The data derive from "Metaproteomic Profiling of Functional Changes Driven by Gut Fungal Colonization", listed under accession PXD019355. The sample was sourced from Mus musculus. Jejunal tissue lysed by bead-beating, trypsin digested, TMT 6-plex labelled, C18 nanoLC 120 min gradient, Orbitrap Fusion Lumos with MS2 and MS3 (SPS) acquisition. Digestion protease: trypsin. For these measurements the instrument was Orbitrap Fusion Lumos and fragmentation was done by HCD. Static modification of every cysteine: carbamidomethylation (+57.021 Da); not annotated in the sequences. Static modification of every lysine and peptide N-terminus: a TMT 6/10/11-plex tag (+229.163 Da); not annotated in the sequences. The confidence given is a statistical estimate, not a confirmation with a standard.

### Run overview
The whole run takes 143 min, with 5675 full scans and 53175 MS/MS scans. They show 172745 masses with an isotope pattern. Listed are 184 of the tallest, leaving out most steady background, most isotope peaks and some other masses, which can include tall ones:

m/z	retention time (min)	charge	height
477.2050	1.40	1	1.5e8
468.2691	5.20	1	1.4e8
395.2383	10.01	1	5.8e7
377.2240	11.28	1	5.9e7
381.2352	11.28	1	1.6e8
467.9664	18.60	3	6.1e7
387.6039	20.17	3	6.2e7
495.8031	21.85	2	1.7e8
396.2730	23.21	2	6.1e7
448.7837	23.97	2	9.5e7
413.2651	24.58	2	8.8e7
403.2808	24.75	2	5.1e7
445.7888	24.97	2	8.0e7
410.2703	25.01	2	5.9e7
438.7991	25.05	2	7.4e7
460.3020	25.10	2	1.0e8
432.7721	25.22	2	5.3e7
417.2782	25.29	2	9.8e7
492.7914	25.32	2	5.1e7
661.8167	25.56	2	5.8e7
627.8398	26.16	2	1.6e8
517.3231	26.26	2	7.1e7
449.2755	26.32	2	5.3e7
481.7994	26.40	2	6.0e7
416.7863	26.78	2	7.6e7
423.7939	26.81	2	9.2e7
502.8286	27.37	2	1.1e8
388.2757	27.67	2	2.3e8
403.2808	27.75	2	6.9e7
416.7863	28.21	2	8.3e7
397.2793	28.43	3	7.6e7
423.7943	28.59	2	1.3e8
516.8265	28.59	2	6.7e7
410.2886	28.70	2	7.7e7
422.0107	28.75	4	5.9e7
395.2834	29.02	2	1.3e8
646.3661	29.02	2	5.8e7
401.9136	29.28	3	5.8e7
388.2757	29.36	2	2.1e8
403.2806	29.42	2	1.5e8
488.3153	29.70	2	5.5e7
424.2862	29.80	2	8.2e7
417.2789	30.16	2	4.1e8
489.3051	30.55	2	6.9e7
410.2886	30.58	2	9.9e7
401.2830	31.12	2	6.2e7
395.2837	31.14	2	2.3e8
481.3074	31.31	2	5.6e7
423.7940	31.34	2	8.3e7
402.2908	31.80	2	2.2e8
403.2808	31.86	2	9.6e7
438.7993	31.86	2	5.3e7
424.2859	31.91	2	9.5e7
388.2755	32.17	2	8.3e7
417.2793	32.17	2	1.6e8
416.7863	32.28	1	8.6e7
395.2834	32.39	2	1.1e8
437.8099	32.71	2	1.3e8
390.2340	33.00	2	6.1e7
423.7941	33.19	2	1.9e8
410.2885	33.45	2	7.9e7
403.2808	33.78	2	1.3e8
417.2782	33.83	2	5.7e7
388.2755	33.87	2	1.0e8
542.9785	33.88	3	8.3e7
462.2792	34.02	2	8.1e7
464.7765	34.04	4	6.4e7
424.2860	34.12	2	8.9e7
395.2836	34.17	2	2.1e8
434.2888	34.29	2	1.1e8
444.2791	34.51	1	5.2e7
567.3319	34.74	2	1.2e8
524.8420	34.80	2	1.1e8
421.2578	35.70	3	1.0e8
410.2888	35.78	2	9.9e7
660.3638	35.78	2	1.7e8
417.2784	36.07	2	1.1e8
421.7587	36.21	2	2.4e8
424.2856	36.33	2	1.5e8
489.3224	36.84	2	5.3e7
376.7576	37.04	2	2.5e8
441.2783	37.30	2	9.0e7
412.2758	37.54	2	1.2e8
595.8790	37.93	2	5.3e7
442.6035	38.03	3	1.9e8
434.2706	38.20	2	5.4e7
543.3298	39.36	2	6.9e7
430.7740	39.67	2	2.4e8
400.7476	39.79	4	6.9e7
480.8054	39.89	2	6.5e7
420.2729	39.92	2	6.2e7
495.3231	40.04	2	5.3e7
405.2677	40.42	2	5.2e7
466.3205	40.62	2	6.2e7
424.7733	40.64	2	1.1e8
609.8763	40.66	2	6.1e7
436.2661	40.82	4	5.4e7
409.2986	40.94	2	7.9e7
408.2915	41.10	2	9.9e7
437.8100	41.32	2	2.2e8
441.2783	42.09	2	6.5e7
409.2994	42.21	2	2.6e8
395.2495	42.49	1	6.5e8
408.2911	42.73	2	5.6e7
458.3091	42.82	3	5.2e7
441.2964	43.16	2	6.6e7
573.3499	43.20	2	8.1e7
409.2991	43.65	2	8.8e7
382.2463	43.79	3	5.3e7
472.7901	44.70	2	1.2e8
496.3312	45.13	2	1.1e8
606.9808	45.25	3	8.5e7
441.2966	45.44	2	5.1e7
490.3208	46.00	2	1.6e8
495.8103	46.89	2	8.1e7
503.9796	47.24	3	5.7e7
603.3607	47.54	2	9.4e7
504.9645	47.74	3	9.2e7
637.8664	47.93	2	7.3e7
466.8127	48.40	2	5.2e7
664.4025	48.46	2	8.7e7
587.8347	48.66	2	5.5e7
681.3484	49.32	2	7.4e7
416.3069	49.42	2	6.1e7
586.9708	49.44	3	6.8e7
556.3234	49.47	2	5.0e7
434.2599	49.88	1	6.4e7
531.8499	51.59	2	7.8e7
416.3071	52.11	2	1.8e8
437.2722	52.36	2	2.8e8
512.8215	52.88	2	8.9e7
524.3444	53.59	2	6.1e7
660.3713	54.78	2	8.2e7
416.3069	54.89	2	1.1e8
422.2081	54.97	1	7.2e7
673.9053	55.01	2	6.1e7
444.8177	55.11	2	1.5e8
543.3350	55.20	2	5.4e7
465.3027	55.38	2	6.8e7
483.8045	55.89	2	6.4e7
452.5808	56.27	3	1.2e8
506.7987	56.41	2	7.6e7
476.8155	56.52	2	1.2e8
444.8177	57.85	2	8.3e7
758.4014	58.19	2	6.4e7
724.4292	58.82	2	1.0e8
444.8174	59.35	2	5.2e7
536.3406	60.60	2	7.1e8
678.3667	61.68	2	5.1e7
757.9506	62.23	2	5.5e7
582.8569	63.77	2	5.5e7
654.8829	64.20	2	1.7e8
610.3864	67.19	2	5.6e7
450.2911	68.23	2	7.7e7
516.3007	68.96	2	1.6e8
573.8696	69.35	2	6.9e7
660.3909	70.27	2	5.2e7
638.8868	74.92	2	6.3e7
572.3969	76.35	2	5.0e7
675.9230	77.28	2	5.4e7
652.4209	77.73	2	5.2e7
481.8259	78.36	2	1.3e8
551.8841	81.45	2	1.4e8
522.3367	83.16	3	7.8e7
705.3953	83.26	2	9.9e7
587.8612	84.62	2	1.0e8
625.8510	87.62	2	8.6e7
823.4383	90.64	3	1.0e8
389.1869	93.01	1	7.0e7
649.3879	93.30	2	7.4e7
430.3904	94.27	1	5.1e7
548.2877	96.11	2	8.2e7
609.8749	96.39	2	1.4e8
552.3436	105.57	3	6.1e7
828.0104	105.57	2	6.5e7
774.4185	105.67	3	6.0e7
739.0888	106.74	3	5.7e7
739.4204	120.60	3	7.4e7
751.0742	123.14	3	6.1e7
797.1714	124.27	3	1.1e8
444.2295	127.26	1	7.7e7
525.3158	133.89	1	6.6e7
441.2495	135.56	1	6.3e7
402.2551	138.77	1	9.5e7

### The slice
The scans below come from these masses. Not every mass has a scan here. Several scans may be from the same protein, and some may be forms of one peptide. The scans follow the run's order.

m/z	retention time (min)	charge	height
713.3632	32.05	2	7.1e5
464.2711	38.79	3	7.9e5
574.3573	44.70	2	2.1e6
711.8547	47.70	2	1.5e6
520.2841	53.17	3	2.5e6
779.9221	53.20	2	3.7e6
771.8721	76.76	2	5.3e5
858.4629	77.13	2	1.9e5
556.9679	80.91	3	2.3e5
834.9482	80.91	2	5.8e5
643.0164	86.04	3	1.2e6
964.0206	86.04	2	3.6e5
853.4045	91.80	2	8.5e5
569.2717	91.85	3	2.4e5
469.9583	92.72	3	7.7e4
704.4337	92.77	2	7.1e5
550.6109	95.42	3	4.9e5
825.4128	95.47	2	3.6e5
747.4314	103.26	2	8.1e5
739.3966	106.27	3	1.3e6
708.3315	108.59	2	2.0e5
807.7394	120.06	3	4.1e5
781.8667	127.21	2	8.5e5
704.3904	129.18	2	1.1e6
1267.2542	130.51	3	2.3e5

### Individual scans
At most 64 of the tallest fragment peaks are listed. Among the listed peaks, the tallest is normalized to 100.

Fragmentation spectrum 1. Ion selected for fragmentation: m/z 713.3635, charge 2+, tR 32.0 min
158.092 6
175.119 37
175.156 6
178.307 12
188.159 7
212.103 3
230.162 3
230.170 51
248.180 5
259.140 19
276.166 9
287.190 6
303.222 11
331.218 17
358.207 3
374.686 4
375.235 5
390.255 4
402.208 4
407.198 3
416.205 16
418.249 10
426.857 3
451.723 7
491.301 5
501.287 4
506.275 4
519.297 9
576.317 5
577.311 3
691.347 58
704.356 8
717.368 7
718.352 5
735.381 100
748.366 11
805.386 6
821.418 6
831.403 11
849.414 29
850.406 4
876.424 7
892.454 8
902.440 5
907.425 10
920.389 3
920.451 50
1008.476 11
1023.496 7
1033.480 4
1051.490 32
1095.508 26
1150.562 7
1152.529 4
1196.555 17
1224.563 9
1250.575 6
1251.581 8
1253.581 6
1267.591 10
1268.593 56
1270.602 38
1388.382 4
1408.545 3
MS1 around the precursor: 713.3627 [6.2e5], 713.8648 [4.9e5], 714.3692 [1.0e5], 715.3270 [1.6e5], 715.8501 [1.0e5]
Plausible peptides:
1. TSTGDGTAMVTR | confident
Ion assignments: y1-NH3 158.092, y1 175.119, tag ion 230.170, y2-NH3 259.140, y2 276.166, a1 303.222, b1 331.218, y3-NH3 358.207, y3 375.235, a2 390.255, b2 418.249, a3 491.301, b3-H2O 501.287, y4 506.275, b3 519.297, b4 576.317, y5 577.311, b5 691.347, parent-H2O^2+ 704.356, y7-H2O 717.368, y7-NH3 718.352, y7 735.381, b6 748.366, a7 821.418, b7-H2O 831.403, b7 849.414, y8 850.406, a8 892.454, b8-H2O 902.440, y9 907.425, b8 920.451, y10 1008.476, a9 1023.496, b9-H2O 1033.480, b9 1051.490, y11 1095.508, b10 1150.562

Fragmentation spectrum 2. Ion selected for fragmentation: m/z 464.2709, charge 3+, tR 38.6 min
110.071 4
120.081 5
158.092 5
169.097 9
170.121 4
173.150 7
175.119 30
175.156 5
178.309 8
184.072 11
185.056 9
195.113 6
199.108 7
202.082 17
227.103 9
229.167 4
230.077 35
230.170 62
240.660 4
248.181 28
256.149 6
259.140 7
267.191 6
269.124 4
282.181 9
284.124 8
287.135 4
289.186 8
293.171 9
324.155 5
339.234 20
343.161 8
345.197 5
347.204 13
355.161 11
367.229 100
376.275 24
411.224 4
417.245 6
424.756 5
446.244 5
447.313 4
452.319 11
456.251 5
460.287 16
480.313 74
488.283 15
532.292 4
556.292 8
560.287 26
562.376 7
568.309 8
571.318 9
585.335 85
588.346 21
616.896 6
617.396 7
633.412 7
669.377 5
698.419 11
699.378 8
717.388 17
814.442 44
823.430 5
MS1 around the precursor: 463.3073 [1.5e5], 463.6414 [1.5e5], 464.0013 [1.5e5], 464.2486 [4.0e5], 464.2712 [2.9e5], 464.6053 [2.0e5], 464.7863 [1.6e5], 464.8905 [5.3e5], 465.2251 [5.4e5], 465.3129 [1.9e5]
Plausible peptides:
1. HLPPEQLATR | confident
Ion assignments: imm(H) 110.071, y1-NH3 158.092, y1 175.119, internal-PP 195.113, internal-PE-CO 199.108, internal-PE 227.103, tag ion 230.170, b2^2+ 240.660, y2-NH3 259.140, b3^2+ 289.186, internal-PPE 324.155, a1 339.234, y3 347.204, internal-PEQ 355.161, b1 367.229, a2 452.319, y8^2+ 456.251, y4 460.287, b2 480.313, y5-NH3 571.318, y5 588.346, y6-H2O 699.378, y6 717.388, y7 814.442

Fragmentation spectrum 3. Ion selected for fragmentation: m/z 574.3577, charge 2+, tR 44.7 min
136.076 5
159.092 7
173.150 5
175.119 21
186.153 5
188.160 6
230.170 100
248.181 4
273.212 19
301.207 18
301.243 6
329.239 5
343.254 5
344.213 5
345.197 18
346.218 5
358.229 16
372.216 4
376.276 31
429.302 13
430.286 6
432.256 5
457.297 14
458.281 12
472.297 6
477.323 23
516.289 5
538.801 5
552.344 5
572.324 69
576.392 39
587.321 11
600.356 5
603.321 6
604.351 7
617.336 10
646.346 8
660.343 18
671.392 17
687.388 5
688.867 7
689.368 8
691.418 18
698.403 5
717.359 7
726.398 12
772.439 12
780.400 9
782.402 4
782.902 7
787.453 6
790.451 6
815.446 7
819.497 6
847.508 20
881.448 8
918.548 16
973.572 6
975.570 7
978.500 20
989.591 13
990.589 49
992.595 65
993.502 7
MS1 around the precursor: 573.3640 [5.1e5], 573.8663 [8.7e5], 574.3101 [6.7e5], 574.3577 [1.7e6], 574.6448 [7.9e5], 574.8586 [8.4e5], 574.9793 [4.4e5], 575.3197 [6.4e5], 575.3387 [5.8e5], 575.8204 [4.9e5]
Plausible peptides:
1. AGVDVTK | confident
Ion assignments: tag ion 230.170, a1 273.212, b1 301.207, b2 358.229, y1 376.276, a3 429.302, b3 457.297, y2 477.323, b4 572.324, y3 576.392, b5 671.392, y4 691.418, b6 772.439, y6 847.508

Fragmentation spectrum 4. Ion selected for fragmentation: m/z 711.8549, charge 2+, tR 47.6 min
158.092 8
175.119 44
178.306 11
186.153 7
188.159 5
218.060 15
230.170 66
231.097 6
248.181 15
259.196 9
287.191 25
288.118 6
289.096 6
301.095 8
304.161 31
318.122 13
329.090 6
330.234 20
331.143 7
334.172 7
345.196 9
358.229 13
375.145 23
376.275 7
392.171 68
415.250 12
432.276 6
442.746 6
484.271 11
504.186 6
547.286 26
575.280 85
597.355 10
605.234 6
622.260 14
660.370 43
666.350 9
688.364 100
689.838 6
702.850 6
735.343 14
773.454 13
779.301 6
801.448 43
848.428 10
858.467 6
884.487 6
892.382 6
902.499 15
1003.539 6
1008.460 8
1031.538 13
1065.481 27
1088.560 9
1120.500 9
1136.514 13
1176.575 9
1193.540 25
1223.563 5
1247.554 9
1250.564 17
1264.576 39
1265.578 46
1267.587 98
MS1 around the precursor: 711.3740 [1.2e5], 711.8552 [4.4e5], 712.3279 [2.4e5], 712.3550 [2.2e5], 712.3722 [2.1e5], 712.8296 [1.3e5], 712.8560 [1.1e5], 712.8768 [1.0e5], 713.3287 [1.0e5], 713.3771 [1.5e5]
Plausible peptides:
1. GAGCLITEGCR | confident
Ion assignments: y1-NH3 158.092, y1 175.119, internal-GC 218.060, tag ion 230.170, internal-TE 231.097, a1 259.196, b1 287.191, internal-TEG 288.118, internal-AGC 289.096, y2-NH3 318.122, a2 330.234, internal-GCL 331.143, b2 358.229, y3-NH3 375.145, y3 392.171, b3 415.250, y4-NH3 504.186, a4 547.286, b4 575.280, y5-NH3 605.234, y5 622.260, a5 660.370, b5 688.364, parent-H2O^2+ 702.850, y6 735.343, a6 773.454, b6 801.448, y7 848.428, b7-H2O 884.487, b7 902.499, a8 1003.539, y8 1008.460, b8 1031.538, y9 1065.481, b9 1088.560, y10 1136.514

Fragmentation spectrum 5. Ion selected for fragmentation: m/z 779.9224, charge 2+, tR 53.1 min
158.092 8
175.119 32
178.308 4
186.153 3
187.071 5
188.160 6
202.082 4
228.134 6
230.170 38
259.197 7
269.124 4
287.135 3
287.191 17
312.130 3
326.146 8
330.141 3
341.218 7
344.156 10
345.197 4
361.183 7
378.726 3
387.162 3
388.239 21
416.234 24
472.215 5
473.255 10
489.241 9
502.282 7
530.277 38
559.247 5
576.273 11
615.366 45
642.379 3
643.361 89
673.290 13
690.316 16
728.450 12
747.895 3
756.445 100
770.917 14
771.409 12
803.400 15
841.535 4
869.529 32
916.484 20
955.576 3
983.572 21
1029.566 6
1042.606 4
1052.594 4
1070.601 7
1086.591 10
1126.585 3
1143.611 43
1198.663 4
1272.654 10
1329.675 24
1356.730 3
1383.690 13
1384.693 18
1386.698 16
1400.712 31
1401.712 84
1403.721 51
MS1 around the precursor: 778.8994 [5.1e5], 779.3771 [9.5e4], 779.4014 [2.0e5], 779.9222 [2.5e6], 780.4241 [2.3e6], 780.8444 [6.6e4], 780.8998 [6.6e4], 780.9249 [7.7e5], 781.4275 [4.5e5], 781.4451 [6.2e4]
Plausible peptides:
1. GEGGILINSQGER | confident
Ion assignments: y1-NH3 158.092, y1 175.119, internal-EG 187.071, internal-NS 202.082, internal-IN 228.134, tag ion 230.170, a1 259.197, y2-NH3 287.135, b1 287.191, internal-NSQ-H2O 312.130, internal-NSQ 330.141, internal-LIN 341.218, y3-NH3 344.156, y3 361.183, internal-NSQG 387.162, a2 388.239, b2 416.234, y4-NH3 472.215, b3 473.255, y4 489.241, a4 502.282, b4 530.277, y5-NH3 559.247, y5 576.273, a5 615.366, b5 643.361, y6-NH3 673.290, y6 690.316, a6 728.450, b6 756.445, parent-H2O^2+ 770.917, parent-NH3^2+ 771.409, y7 803.400, a7 841.535, b7 869.529, y8 916.484, a8 955.576, b8 983.572, y9 1029.566, a9 1042.606, b9-H2O 1052.594, b9 1070.601, y10 1086.591, y11-NH3 1126.585, y11 1143.611, b10 1198.663, y12 1272.654

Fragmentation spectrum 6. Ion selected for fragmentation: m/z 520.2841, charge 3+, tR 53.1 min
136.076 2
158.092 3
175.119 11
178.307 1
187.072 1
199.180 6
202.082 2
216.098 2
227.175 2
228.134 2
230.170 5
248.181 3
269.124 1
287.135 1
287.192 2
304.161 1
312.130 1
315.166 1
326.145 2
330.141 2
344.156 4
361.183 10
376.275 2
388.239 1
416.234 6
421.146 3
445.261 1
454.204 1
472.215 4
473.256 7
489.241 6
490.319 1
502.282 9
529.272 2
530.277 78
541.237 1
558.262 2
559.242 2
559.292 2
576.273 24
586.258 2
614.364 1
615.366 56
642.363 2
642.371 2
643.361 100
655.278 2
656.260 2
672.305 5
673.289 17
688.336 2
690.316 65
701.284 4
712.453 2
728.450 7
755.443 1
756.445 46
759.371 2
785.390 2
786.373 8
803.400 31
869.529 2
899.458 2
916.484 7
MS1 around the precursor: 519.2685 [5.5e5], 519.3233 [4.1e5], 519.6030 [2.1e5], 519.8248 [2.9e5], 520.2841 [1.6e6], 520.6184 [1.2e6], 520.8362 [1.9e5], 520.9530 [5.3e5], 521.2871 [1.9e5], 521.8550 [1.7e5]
The same neutral mass as scan 5, at another charge and at about the same time. Recurring here: that scan's b7, y1, y3, y4, y5, y6, y7 and y8.
Plausible peptides:
1. GEGGILINSQGER | confident
Ion assignments: y1-NH3 158.092, y1 175.119, internal-EG 187.072, internal-IL-CO 199.180, internal-NS 202.082, internal-SQ 216.098, internal-IL 227.175, internal-IN 228.134, tag ion 230.170, y2-NH3 287.135, b1 287.192, y2 304.161, internal-NSQ-H2O 312.130, internal-INS 315.166, internal-NSQ 330.141, y3-NH3 344.156, y3 361.183, a2 388.239, b2 416.234, a3 445.261, y4-NH3 472.215, b3 473.256, y4 489.241, a4 502.282, b4 530.277, y5-H2O 558.262, y5-NH3 559.242, y5 576.273, a5 615.366, b5 643.361, y6-H2O 672.305, y6-NH3 673.289, y6 690.316, a6 728.450, b6 756.445, y7-H2O 785.390, y7-NH3 786.373, y7 803.400, b7 869.529, y8-NH3 899.458, y8 916.484

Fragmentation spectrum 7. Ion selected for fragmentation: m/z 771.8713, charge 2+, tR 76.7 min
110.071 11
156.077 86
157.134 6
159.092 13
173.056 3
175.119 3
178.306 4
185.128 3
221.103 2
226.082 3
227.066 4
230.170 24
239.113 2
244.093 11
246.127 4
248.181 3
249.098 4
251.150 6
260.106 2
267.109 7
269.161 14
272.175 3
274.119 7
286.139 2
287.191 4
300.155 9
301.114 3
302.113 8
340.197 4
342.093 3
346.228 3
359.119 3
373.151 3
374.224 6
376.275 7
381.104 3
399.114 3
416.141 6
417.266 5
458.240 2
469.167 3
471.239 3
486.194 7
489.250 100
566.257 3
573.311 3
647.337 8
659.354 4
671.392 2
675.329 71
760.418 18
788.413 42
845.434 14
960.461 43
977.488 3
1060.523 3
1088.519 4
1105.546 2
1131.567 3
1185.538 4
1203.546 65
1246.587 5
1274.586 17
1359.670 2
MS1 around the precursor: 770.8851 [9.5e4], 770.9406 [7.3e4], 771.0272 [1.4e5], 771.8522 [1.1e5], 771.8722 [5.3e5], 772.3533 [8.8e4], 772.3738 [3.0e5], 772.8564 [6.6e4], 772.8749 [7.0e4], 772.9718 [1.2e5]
Plausible peptides:
1. GSDWLGDQDAIH | confident
Ion assignments: imm(H) 110.071, y1 156.077, internal-AI-CO 157.134, imm(W) 159.092, internal-GD 173.056, internal-AI 185.128, tag ion 230.170, internal-DQ 244.093, y2-H2O 251.150, y2 269.161, internal-DW-CO 274.119, internal-LGD 286.139, b1 287.191, internal-DAI 300.155, internal-GDQ 301.114, internal-DW 302.113, y3 340.197, a2 346.228, internal-DQD 359.119, b2 374.224, internal-GDQD 416.141, b3-H2O 471.239, b3 489.250, y5-NH3 566.257, a4 647.337, b4 675.329, a5 760.418, b5 788.413, b6 845.434, b7 960.461, a8 1060.523, b8 1088.519, b9-H2O 1185.538, b9 1203.546, a10 1246.587, b10 1274.586

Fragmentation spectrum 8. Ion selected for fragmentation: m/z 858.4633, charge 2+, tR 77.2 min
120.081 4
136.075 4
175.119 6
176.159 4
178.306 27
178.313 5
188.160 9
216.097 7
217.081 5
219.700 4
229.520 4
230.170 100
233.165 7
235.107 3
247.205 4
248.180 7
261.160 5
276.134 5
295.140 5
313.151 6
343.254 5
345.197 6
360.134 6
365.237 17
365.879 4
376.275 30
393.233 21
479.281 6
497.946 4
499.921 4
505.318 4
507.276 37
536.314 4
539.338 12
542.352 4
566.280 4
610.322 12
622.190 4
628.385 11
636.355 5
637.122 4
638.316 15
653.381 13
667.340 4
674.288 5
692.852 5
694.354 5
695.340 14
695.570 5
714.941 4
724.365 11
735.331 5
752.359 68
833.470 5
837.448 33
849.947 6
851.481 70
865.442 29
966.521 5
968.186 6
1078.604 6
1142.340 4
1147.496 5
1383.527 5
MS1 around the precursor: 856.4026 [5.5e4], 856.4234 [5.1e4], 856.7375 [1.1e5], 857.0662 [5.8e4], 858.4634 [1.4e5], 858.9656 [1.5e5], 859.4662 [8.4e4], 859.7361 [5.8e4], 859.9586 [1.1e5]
Plausible peptides:
1. YNMGGIPTNYK | confident
Ion assignments: imm(Y) 136.075, internal-TN 216.097, tag ion 230.170, internal-PTN-H2O 295.140, internal-PTN 313.151, internal-NMGG 360.134, a1 365.237, y1 376.275, b1 393.233, a2 479.281, b2 507.276, y2 539.338, a3 610.322, y3-NH3 636.355, b3 638.316, y3 653.381, a4 667.340, b4 695.340, a5 724.365, b5-NH3 735.331, b5 752.359, y5-H2O 833.470, a6 837.448, parent-NH3^2+ 849.947, y5 851.481, b6 865.442, y8 1078.604

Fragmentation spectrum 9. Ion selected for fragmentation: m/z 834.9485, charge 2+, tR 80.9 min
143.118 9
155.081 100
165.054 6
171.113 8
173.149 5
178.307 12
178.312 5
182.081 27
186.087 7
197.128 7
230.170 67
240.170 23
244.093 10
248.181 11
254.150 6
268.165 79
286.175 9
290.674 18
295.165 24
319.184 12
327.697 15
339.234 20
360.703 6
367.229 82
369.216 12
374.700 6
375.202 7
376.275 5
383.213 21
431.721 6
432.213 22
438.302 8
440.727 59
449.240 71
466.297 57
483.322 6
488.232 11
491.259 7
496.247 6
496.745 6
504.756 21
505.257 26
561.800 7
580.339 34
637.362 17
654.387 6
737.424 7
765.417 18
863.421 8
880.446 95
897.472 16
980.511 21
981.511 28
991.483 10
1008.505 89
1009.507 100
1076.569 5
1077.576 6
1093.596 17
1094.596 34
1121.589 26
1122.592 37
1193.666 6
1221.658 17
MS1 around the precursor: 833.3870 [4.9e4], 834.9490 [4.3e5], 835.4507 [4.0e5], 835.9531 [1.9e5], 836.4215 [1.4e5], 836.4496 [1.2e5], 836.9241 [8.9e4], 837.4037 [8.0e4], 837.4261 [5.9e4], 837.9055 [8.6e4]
Plausible peptides:
1. HVNGQDQIVPGLY | confident
Ion assignments: internal-GL-CO 143.118, internal-PG 155.081, internal-GL 171.113, y1 182.081, internal-GQ 186.087, internal-VP 197.128, tag ion 230.170, internal-QD 244.093, internal-VPG 254.150, internal-PGL 268.165, y2 295.165, a1 339.234, b1 367.229, b6-H2O^2+ 431.721, b6-NH3^2+ 432.213, a2 438.302, b6^2+ 440.727, y4 449.240, b2 466.297, b7-NH3^2+ 496.247, b7-NH3^2+ iso1 496.745, b7^2+ 504.756, b7^2+ iso1 505.257, b3 580.339, b4 637.362, a5 737.424, b5 765.417, b6-NH3 863.421, b6 880.446, a7 980.511, b7-NH3 991.483, b7 1008.505, b7 iso1 1009.507, a8 1093.596, b8 1121.589

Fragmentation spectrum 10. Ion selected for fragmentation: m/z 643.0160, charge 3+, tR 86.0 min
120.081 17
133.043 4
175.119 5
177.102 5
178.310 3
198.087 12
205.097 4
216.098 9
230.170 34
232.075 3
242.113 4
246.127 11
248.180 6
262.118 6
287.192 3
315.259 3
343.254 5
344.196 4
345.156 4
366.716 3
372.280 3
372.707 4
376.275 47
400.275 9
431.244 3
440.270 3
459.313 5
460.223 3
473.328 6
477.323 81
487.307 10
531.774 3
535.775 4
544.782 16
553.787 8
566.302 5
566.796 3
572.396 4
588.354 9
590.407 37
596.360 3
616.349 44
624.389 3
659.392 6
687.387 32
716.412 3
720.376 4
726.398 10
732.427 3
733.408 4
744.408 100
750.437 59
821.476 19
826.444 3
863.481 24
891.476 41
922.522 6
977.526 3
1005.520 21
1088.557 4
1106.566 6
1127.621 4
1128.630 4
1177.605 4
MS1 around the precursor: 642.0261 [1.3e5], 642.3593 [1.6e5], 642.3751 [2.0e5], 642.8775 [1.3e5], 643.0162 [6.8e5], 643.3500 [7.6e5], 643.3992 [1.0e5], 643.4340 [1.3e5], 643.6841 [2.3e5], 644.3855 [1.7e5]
Plausible peptides:
1. GLSEAGFNTACLTK | confident
Ion assignments: imm(F) 120.081, imm(C(cam)) 133.043, internal-GF-CO 177.102, internal-NT-H2O 198.087, internal-GF 205.097, internal-NT 216.098, tag ion 230.170, internal-AC 232.075, internal-FN 262.118, b1 287.192, internal-ACL 345.156, y4-H2O^2+ 366.716, a2 372.280, y1 376.275, b2 400.275, a3 459.313, y2 477.323, b3 487.307, y3-H2O 572.396, a4 588.354, y3 590.407, b4 616.349, a5 659.392, b5 687.387, a6 716.412, b6-H2O 726.398, y4-H2O 732.427, y4-NH3 733.408, b6 744.408, y4 750.437, y5 821.476, a7 863.481, b7 891.476, y6 922.522, a8 977.526, b8 1005.520, b9-H2O 1088.557, b9 1106.566, b10 1177.605

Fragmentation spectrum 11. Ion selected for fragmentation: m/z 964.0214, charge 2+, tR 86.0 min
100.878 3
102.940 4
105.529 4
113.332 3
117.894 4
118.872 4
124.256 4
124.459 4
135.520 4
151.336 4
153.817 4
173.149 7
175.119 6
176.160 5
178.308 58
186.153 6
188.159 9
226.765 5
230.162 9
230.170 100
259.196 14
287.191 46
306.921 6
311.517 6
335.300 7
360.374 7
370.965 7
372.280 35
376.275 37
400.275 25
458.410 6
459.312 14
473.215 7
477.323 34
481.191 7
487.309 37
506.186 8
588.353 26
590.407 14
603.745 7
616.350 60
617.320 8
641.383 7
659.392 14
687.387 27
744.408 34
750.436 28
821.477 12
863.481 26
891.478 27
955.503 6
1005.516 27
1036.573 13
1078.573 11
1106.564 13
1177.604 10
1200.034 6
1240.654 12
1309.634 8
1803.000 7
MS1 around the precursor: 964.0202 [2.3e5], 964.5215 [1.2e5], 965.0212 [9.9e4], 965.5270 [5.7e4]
Same neutral mass as scan 10, at another charge and at about the same time. Recurring here: that scan's b8, b9, b10, y1, y2, y3, y4 and y5.
Plausible peptides:
1. GLSEAGFNTACLTK | confident
Ion assignments: tag ion 230.170, a1 259.196, b1 287.191, a2 372.280, y1 376.275, b2 400.275, a3 459.312, y2 477.323, b3 487.309, a4 588.353, y3 590.407, b4 616.350, a5 659.392, b5 687.387, b6 744.408, y4 750.436, y5 821.477, a7 863.481, b7 891.478, parent-NH3^2+ 955.503, b8 1005.516, y7 1036.573, a9 1078.573, b9 1106.564, b10 1177.604, y9 1240.654

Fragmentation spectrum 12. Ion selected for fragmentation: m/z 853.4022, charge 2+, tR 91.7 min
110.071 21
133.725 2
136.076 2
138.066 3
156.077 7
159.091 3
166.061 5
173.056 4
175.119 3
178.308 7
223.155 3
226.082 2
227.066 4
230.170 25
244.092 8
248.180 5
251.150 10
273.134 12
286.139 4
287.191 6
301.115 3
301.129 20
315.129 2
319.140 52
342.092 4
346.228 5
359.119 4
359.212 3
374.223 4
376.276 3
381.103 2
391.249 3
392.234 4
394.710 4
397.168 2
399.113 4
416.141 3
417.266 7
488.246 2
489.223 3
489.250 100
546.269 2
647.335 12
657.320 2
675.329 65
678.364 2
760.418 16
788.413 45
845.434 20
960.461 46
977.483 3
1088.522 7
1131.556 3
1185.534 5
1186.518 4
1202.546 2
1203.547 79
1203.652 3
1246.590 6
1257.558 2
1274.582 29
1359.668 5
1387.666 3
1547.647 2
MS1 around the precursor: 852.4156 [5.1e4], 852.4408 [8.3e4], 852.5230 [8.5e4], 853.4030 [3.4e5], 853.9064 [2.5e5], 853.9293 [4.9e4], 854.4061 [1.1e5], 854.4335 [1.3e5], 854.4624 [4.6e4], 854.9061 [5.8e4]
Compared with scan 7, the neutral mass is about 163.06 Da heavier. Shared peaks include scan 7's b3, b4, b5, b6, b7, b8, b9 and b10. Shifted by that mass: scan 7's y1 to 319.140 (y2 here).
Plausible peptides:
1. GSDWLGDQDAIHY | confident
Ion assignments: imm(H) 110.071, imm(Y) 136.076, imm(W) 159.091, internal-GD 173.056, internal-IH-CO 223.155, tag ion 230.170, internal-DQ 244.092, internal-IH 251.150, internal-LGD 286.139, b1 287.191, internal-GDQ 301.115, y2-H2O 301.129, internal-QDA 315.129, y2 319.140, a2 346.228, internal-DQD 359.119, b2 374.223, internal-GDQD 416.141, b3 489.250, a4 647.335, b4-H2O 657.320, b4 675.329, a5 760.418, b5 788.413, b6 845.434, b7 960.461, b8 1088.522, b9-H2O 1185.534, b9-NH3 1186.518, b9 1203.547, a10 1246.590, b10-NH3 1257.558, b10 1274.582, a11 1359.668, b11 1387.666

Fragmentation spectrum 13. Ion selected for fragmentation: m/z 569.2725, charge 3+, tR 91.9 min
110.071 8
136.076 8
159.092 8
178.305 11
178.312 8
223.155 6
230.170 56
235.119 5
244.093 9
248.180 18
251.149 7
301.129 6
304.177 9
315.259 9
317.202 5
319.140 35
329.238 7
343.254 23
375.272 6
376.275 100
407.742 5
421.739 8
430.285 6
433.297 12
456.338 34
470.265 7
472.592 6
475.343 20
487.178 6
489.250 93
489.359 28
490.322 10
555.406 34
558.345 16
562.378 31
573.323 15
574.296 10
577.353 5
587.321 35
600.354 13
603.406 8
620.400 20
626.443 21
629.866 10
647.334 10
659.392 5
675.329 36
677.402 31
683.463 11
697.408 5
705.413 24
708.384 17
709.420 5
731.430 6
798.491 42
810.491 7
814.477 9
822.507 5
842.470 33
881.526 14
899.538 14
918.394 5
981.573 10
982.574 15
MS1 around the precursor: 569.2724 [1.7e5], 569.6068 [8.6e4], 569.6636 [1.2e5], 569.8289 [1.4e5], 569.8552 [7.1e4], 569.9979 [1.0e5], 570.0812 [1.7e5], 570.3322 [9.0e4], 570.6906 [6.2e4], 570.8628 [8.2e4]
The same neutral mass as scan 12, in a different charge state and at about the same time. Shared peaks include that scan's b3, b4 and y2.
Plausible peptides:
1. GSDWLGDQDAIHY | possible
Ion assignments: imm(H) 110.071, imm(Y) 136.076, imm(W) 159.092, tag ion 230.170, y2-H2O 301.129, y2 319.140, b3 489.250, a4 647.334, b4 675.329, y8 918.394

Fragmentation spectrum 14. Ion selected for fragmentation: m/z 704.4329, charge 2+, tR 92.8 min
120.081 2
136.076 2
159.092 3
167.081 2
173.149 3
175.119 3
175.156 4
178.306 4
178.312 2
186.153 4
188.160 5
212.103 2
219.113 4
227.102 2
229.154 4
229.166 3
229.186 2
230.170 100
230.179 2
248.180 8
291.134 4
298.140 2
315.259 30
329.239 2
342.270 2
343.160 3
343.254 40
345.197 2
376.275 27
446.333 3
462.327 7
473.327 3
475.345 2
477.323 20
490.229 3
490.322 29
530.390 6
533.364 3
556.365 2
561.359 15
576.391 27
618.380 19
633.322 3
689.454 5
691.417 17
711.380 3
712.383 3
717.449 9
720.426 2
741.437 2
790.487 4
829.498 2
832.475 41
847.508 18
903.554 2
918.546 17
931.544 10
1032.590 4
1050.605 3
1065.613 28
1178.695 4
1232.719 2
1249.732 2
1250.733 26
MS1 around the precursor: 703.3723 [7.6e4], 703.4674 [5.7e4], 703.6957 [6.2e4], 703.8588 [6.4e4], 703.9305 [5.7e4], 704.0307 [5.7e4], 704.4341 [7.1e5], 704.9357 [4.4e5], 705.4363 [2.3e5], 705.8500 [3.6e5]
Relative to scan 3, this peptide measures about 260.15 Da heavier. Shared peaks include scan 3's y1, y2, y3, y4 and y6. Shifted by that mass: that scan's b1 to 561.359 (b3 here), b2 to 618.380 (b4 here), b3 to 717.449 (b5 here), b4 to 832.475 (b6 here), b5 to 931.544 (b7 here).
Plausible peptides:
1. IFAGVDVTK | confident
Ion assignments: imm(F) 120.081, internal-FA 219.113, tag ion 230.170, a1 315.259, internal-AGVD 343.160, b1 343.254, y1 376.275, a2 462.327, y2 477.323, b2 490.322, a3 533.364, b3 561.359, y3 576.391, b4 618.380, a5 689.454, y4 691.417, b5 717.449, y5 790.487, y6-H2O 829.498, b6 832.475, y6 847.508, a7 903.554, y7 918.546, b7 931.544, b8 1032.590, y8 1065.613

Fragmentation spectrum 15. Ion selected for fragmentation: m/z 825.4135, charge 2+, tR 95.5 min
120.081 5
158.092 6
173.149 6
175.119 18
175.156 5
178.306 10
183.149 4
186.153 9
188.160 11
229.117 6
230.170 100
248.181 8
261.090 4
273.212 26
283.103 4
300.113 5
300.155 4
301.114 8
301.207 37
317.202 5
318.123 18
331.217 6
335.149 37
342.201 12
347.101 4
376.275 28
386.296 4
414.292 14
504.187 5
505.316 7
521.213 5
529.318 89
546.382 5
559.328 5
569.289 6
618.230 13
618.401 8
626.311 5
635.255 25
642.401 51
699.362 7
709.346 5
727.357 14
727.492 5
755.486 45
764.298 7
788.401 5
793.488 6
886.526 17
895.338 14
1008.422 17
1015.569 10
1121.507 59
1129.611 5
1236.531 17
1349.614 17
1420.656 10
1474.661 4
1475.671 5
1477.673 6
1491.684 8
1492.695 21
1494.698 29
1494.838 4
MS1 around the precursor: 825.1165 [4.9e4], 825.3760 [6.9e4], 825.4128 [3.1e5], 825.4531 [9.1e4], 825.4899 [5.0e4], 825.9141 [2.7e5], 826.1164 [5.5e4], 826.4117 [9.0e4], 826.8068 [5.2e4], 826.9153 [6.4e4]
Plausible peptides:
1. ALDLLMENGECR | confident
Ion assignments: y1-NH3 158.092, y1 175.119, internal-LD 229.117, tag ion 230.170, internal-ME 261.090, a1 273.212, internal-ENG-H2O 283.103, internal-ENG 301.114, b1 301.207, y2-NH3 318.123, y2 335.149, internal-LDL 342.201, internal-GEC 347.101, a2 386.296, b2 414.292, y4-NH3 504.187, y4 521.213, b3 529.318, y5-NH3 618.230, y5 635.255, b4 642.401, a5 727.492, b5 755.486, y6 764.298, b6 886.526, y7 895.338, y8 1008.422, b7 1015.569, y9 1121.507, b8 1129.611, y10 1236.531, y11 1349.614

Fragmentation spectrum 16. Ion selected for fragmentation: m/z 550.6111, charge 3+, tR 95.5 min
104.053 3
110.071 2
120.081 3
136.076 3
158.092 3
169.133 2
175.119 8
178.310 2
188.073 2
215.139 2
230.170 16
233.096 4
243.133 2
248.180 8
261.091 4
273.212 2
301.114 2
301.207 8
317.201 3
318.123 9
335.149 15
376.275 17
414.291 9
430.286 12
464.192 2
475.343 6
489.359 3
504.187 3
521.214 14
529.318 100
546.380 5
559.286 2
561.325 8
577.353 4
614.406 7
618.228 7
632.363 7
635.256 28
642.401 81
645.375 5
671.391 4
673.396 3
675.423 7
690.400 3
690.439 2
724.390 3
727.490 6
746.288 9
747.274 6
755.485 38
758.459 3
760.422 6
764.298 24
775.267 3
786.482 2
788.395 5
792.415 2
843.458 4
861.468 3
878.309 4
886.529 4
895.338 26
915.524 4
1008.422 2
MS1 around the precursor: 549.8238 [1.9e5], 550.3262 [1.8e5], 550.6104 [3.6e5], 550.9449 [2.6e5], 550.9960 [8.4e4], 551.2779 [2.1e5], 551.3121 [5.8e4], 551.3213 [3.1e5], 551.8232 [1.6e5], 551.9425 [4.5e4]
Same neutral mass as scan 15, in a different charge state and at about the same time. The peaks in common include scan 15's b6, y1, y2, y4, y5, y6, y7 and y8.
Plausible peptides:
1. ALDLLMENGECR | confident
Ion assignments: imm(M) 104.053, y1-NH3 158.092, y1 175.119, tag ion 230.170, internal-ME-CO 233.096, internal-ME 261.091, a1 273.212, internal-ENG 301.114, b1 301.207, y2-NH3 318.123, y2 335.149, b2 414.291, y3 464.192, y4-NH3 504.187, y4 521.214, b3 529.318, a4 614.406, y5-NH3 618.228, y5 635.256, b4 642.401, a5 727.490, y6-H2O 746.288, y6-NH3 747.274, b5 755.485, y6 764.298, y7-NH3 878.309, b6 886.529, y7 895.338, y8 1008.422

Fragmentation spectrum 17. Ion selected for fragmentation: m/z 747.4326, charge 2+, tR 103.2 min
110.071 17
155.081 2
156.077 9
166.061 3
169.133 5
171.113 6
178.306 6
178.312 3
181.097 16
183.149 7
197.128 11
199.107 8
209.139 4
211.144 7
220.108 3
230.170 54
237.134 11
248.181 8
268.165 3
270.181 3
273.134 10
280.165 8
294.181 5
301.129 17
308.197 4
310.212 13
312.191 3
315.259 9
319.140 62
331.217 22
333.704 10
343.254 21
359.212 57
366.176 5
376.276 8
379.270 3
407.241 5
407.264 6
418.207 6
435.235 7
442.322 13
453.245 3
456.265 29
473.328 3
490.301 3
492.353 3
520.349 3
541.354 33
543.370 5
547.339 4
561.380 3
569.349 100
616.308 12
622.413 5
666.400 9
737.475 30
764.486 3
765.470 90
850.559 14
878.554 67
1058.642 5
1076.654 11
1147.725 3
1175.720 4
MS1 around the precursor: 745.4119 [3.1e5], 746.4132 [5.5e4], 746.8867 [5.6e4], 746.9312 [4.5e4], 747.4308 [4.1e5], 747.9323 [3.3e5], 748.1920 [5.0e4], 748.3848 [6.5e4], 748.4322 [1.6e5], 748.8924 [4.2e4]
Plausible peptides:
1. EPIPVLPTVHY | confident
Ion assignments: imm(H) 110.071, internal-PV-CO 169.133, internal-PT-CO 171.113, internal-PT-H2O 181.097, internal-PI-CO 183.149, internal-PV 197.128, internal-PT 199.107, internal-VH-CO 209.139, internal-PI 211.144, tag ion 230.170, internal-VH 237.134, internal-LPT-H2O 294.181, y2-H2O 301.129, internal-PIP 308.197, internal-IPV 310.212, internal-LPT 312.191, y2 319.140, a1 331.217, b1 359.212, internal-PIPV 407.264, y3 418.207, internal-PTVH 435.235, b2 456.265, internal-PIPVL 520.349, a3 541.354, b3 569.349, y5 616.308, b4 666.400, a5 737.475, b5 765.470, a6 850.559, b6 878.554, b8-H2O 1058.642, b8 1076.654, a9 1147.725, b9 1175.720

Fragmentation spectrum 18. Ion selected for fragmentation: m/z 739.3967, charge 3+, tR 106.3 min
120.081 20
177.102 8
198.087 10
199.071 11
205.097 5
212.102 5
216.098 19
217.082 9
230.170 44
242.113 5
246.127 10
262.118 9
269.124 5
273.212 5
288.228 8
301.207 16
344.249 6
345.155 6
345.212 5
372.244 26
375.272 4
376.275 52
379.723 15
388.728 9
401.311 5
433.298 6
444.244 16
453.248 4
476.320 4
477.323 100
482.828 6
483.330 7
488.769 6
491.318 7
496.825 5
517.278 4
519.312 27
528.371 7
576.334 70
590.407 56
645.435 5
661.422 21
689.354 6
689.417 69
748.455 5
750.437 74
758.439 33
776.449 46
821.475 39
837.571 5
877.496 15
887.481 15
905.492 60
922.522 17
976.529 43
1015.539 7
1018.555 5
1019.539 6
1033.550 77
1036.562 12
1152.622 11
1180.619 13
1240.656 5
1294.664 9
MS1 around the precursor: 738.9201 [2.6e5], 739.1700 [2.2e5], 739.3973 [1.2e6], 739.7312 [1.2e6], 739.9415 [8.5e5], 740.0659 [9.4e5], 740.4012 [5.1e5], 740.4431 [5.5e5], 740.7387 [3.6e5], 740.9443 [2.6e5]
Relative to scan 11, the neutral mass is about 289.14 Da heavier. The peaks in common include that scan's y1, y2, y3, y4, y5, y7 and y9. Shifted by that mass: scan 11's b1 to 576.334 (b4 here), b2 to 689.417 (b5 here), b3 to 776.449 (b6 here), b4 to 905.492 (b7 here), b5 to 976.529 (b8 here).
Plausible peptides:
1. AAFGLSEAGFNTACLTK | confident
Ion assignments: imm(F) 120.081, internal-FG-CO 177.102, internal-NT-H2O 198.087, internal-SE-H2O 199.071, internal-FG 205.097, internal-NT 216.098, internal-SE 217.082, tag ion 230.170, internal-FN 262.118, a1 273.212, b1 301.207, a2 344.249, b2 372.244, y1 376.275, y6-NH3^2+ 453.248, y2 477.323, a3 491.318, b3 519.312, b4 576.334, y3 590.407, a5 661.422, b5 689.417, a6 748.455, y4 750.437, b6-H2O 758.439, b6 776.449, y5 821.475, a7 877.496, b7-H2O 887.481, b7 905.492, y6 922.522, b8 976.529, b9-H2O 1015.539, y7-H2O 1018.555, y7-NH3 1019.539, b9 1033.550, y7 1036.562, a10 1152.622, b10 1180.619, y9 1240.656, b11 1294.664

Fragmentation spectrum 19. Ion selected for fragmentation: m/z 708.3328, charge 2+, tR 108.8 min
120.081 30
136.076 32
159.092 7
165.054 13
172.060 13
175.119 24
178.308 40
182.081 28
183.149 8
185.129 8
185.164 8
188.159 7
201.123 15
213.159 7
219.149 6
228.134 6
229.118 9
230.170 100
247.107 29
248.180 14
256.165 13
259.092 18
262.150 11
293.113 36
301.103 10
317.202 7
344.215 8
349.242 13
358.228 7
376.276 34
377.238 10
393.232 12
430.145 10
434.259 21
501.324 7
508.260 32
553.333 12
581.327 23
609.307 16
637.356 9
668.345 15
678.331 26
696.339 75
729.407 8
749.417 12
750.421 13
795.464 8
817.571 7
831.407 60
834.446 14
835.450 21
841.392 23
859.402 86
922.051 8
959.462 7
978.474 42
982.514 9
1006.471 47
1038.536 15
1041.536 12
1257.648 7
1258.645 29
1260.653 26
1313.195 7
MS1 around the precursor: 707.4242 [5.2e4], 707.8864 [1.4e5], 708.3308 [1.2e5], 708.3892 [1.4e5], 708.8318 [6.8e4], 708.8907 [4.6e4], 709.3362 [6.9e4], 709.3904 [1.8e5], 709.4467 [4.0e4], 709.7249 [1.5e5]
Plausible peptides:
1. YDTSYFVEY | confident
Ion assignments: imm(F) 120.081, imm(Y) 136.076, y1 182.081, tag ion 230.170, y2-H2O 293.113, b1 393.232, b2 508.260, b3 609.307, a4 668.345, b4-H2O 678.331, b4 696.339, a5 831.407, b5-H2O 841.392, b5 859.402, a6 978.474, b6 1006.471

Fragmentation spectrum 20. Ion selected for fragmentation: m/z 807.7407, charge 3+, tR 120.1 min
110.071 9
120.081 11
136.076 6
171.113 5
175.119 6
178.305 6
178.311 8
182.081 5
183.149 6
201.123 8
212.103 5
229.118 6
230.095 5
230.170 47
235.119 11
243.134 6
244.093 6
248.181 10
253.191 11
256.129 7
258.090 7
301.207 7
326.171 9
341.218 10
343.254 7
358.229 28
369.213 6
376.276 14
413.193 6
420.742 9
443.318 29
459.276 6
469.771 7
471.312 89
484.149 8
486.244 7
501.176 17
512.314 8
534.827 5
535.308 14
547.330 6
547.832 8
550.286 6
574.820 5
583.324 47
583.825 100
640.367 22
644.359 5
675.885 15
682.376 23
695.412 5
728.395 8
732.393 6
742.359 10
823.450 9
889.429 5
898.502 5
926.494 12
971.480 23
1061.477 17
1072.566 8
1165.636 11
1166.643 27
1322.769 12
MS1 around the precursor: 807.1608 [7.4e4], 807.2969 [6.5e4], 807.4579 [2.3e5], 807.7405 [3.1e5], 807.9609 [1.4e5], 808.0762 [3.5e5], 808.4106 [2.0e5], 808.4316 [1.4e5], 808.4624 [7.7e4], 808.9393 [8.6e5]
Plausible peptides:
1. AGLPCQDLEFVQFHPTGIY | likely
Ion assignments: imm(H) 110.071, imm(F) 120.081, imm(Y) 136.076, y1 182.081, tag ion 230.170, internal-PTG 256.129, b1 301.207, b2 358.229, internal-PTGI 369.213, internal-QFH 413.193, a3 443.318, b3 471.312, internal-PCQD 501.176, y5 550.286, b5 728.395, b7 971.480

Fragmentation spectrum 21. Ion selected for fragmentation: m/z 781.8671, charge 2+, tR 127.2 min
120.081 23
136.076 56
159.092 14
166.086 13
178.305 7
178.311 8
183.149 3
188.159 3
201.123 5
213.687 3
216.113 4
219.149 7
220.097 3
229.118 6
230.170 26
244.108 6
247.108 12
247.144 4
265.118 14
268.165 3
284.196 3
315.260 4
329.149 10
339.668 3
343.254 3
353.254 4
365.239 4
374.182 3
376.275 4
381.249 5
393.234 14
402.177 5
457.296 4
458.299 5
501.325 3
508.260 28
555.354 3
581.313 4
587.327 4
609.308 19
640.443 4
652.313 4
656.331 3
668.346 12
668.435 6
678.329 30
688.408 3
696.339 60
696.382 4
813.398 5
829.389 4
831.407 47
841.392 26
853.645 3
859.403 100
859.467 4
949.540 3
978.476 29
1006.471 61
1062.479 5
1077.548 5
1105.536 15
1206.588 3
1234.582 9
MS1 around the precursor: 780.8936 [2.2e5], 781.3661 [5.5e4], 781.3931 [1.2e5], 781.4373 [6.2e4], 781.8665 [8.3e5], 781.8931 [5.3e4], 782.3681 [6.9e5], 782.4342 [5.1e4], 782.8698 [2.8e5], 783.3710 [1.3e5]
Compared with scan 19, this peptide measures about 147.07 Da heavier. The peaks in common include scan 19's b1, b2, b3, b4, b5 and b6. Moved by the same mass: that scan's y1 to 329.149 (y2 here).
Plausible peptides:
1. YDTSYFVEYF | confident
Ion assignments: imm(F) 120.081, imm(Y) 136.076, y1 166.086, internal-VE-CO 201.123, internal-FV-CO 219.149, internal-VE 229.118, tag ion 230.170, internal-FV 247.144, y2 329.149, a1 365.239, b1 393.234, b2 508.260, a3 581.313, b3 609.308, a4 668.346, b4-H2O 678.329, b4 696.339, a5 831.407, b5-H2O 841.392, b5 859.403, a6 978.476, b6 1006.471, a7 1077.548, b7 1105.536, a8 1206.588, b8 1234.582

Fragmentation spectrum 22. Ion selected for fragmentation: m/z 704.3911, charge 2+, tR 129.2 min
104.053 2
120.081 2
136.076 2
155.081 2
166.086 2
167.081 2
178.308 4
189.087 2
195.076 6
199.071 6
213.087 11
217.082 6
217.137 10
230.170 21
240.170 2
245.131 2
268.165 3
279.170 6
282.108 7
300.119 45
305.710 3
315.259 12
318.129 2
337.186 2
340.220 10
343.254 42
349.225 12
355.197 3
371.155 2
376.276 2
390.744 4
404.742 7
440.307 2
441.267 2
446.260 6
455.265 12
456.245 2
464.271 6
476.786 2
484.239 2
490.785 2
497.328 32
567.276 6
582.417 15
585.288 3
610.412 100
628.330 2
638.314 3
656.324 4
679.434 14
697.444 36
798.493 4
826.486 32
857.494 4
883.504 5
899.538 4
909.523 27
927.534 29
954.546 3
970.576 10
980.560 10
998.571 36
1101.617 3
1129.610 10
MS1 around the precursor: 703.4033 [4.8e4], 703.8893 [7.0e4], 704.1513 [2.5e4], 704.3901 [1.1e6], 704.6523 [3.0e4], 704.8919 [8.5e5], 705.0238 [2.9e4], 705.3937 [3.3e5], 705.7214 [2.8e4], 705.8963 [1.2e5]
Plausible peptides:
1. LPGISETAMIF | confident
Ion assignments: imm(M) 104.053, imm(F) 120.081, internal-PG 155.081, y1 166.086, internal-SE-CO 189.087, internal-SE-H2O 199.071, internal-SE 217.082, internal-MI-CO 217.137, tag ion 230.170, internal-MI 245.131, internal-PGI 268.165, y2 279.170, internal-SET-H2O 300.119, a1 315.259, internal-SET 318.129, b1 343.254, internal-PGIS 355.197, b2 440.307, internal-PGISE 484.239, b3 497.328, a4 582.417, internal-PGISET 585.288, b4 610.412, b5-H2O 679.434, b5 697.444, a6 798.493, b6 826.486, a7 899.538, b7-H2O 909.523, b7 927.534, a8 970.576, b8-H2O 980.560, b8 998.571, a9 1101.617, b9 1129.610

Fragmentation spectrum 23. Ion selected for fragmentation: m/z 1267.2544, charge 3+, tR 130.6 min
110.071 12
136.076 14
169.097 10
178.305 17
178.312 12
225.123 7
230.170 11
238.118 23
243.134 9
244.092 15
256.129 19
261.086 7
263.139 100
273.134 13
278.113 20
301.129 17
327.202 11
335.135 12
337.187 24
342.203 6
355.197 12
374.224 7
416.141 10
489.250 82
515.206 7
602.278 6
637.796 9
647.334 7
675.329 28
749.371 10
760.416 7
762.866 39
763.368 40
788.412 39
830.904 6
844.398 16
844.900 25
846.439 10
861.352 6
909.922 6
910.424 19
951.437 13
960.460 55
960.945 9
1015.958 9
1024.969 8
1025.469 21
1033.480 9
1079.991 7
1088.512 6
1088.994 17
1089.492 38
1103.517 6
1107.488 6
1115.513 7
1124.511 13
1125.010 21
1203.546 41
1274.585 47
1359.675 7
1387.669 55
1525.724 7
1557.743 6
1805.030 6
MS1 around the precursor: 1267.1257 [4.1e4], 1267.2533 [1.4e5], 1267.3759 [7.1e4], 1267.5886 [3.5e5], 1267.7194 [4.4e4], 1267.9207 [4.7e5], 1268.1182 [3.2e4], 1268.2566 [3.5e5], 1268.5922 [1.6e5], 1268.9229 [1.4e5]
Relative to scan 12, this peptide measures about 2093.95 Da heavier. The peaks in common include that scan's b3, b4, b5, b7, b8, b9, b10 and b11.
Plausible peptides:
1. GSDWLGDQDAIHYMTEQAPASVVELENYGMPF | confident
Ion assignments: imm(H) 110.071, imm(Y) 136.076, internal-AP 169.097, internal-EL-H2O 225.123, tag ion 230.170, internal-PAS-H2O 238.118, internal-EL 243.134, internal-DQ 244.092, internal-PAS 256.129, y2 263.139, internal-HY-CO 273.134, internal-NY 278.113, internal-HY 301.129, internal-NYG 335.135, internal-VEL 342.203, internal-PASV 355.197, b2 374.224, internal-GDQD 416.141, b3 489.250, a4 647.334, b4 675.329, a5 760.416, b12^2+ 762.866, b12^2+ iso1 763.368, b5 788.412, b13^2+ 844.398, b13^2+ iso1 844.900, b14^2+ 909.922, b15-H2O^2+ 951.437, b7 960.460, b16-H2O^2+ 1015.958, b16^2+ 1024.969, b17-H2O^2+ 1079.991, b8 1088.512, b17^2+ 1088.994, b17^2+ iso1 1089.492, b18-H2O^2+ 1115.513, b18^2+ 1124.511, b18^2+ iso1 1125.010, b9 1203.546, b10 1274.585, a11 1359.675, b11 1387.669

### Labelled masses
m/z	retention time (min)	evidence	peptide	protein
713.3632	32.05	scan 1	TSTGDGTAMVTR	Sdha
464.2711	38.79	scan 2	HLPPEQLATR	Sdha
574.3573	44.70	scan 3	AGVDVTK	Sdha
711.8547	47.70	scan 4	GAGCLITEGCR	Sdha
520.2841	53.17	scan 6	GEGGILINSQGER	Sdha
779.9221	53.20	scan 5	GEGGILINSQGER	Sdha
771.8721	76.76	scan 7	GSDWLGDQDAIH	Sdha
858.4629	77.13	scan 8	YNMGGIPTNYK	Sdha
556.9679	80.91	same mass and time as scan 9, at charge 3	HVNGQDQIVPGLY	Sdha
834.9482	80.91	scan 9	HVNGQDQIVPGLY	Sdha
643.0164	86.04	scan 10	GLSEAGFNTACLTK	Sdha
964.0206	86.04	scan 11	GLSEAGFNTACLTK	Sdha
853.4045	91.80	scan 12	GSDWLGDQDAIHY	Sdha
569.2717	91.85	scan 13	GSDWLGDQDAIHY (uncertain)	Sdha, if the peptide is right
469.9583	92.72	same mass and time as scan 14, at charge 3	IFAGVDVTK	Sdha
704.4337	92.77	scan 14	IFAGVDVTK	Sdha
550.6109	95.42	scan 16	ALDLLMENGECR	Sdha
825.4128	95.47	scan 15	ALDLLMENGECR	Sdha
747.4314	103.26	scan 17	EPIPVLPTVHY	Sdha
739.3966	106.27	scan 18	AAFGLSEAGFNTACLTK	Sdha
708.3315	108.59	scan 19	YDTSYFVEY	Sdha
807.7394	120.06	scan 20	AGLPCQDLEFVQFHPTGIY (uncertain)	Sdha, if the peptide is right
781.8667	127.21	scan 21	YDTSYFVEYF	Sdha
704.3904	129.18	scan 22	LPGISETAMIF	Sdha
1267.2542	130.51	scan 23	GSDWLGDQDAIHYMTEQAPASVVELENYGMPF	Sdha

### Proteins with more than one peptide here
- Scans 1, 2, 3, 4, 5, 6, 7, 8, 9, 10, 11, 12, 14, 15, 16, 17, 18, 19, 21, 22 and 23: 18 peptides of Succinate dehydrogenase [ubiquinone] flavoprotein subunit, mitochondrial (Sdha, Q8K2B3). These scans cover residues 76-92, 129-160, 211-232, 271-282, 302-325, 370-418 and 424-436 of its 664 residues. Scans 13 and 20 may belong here too.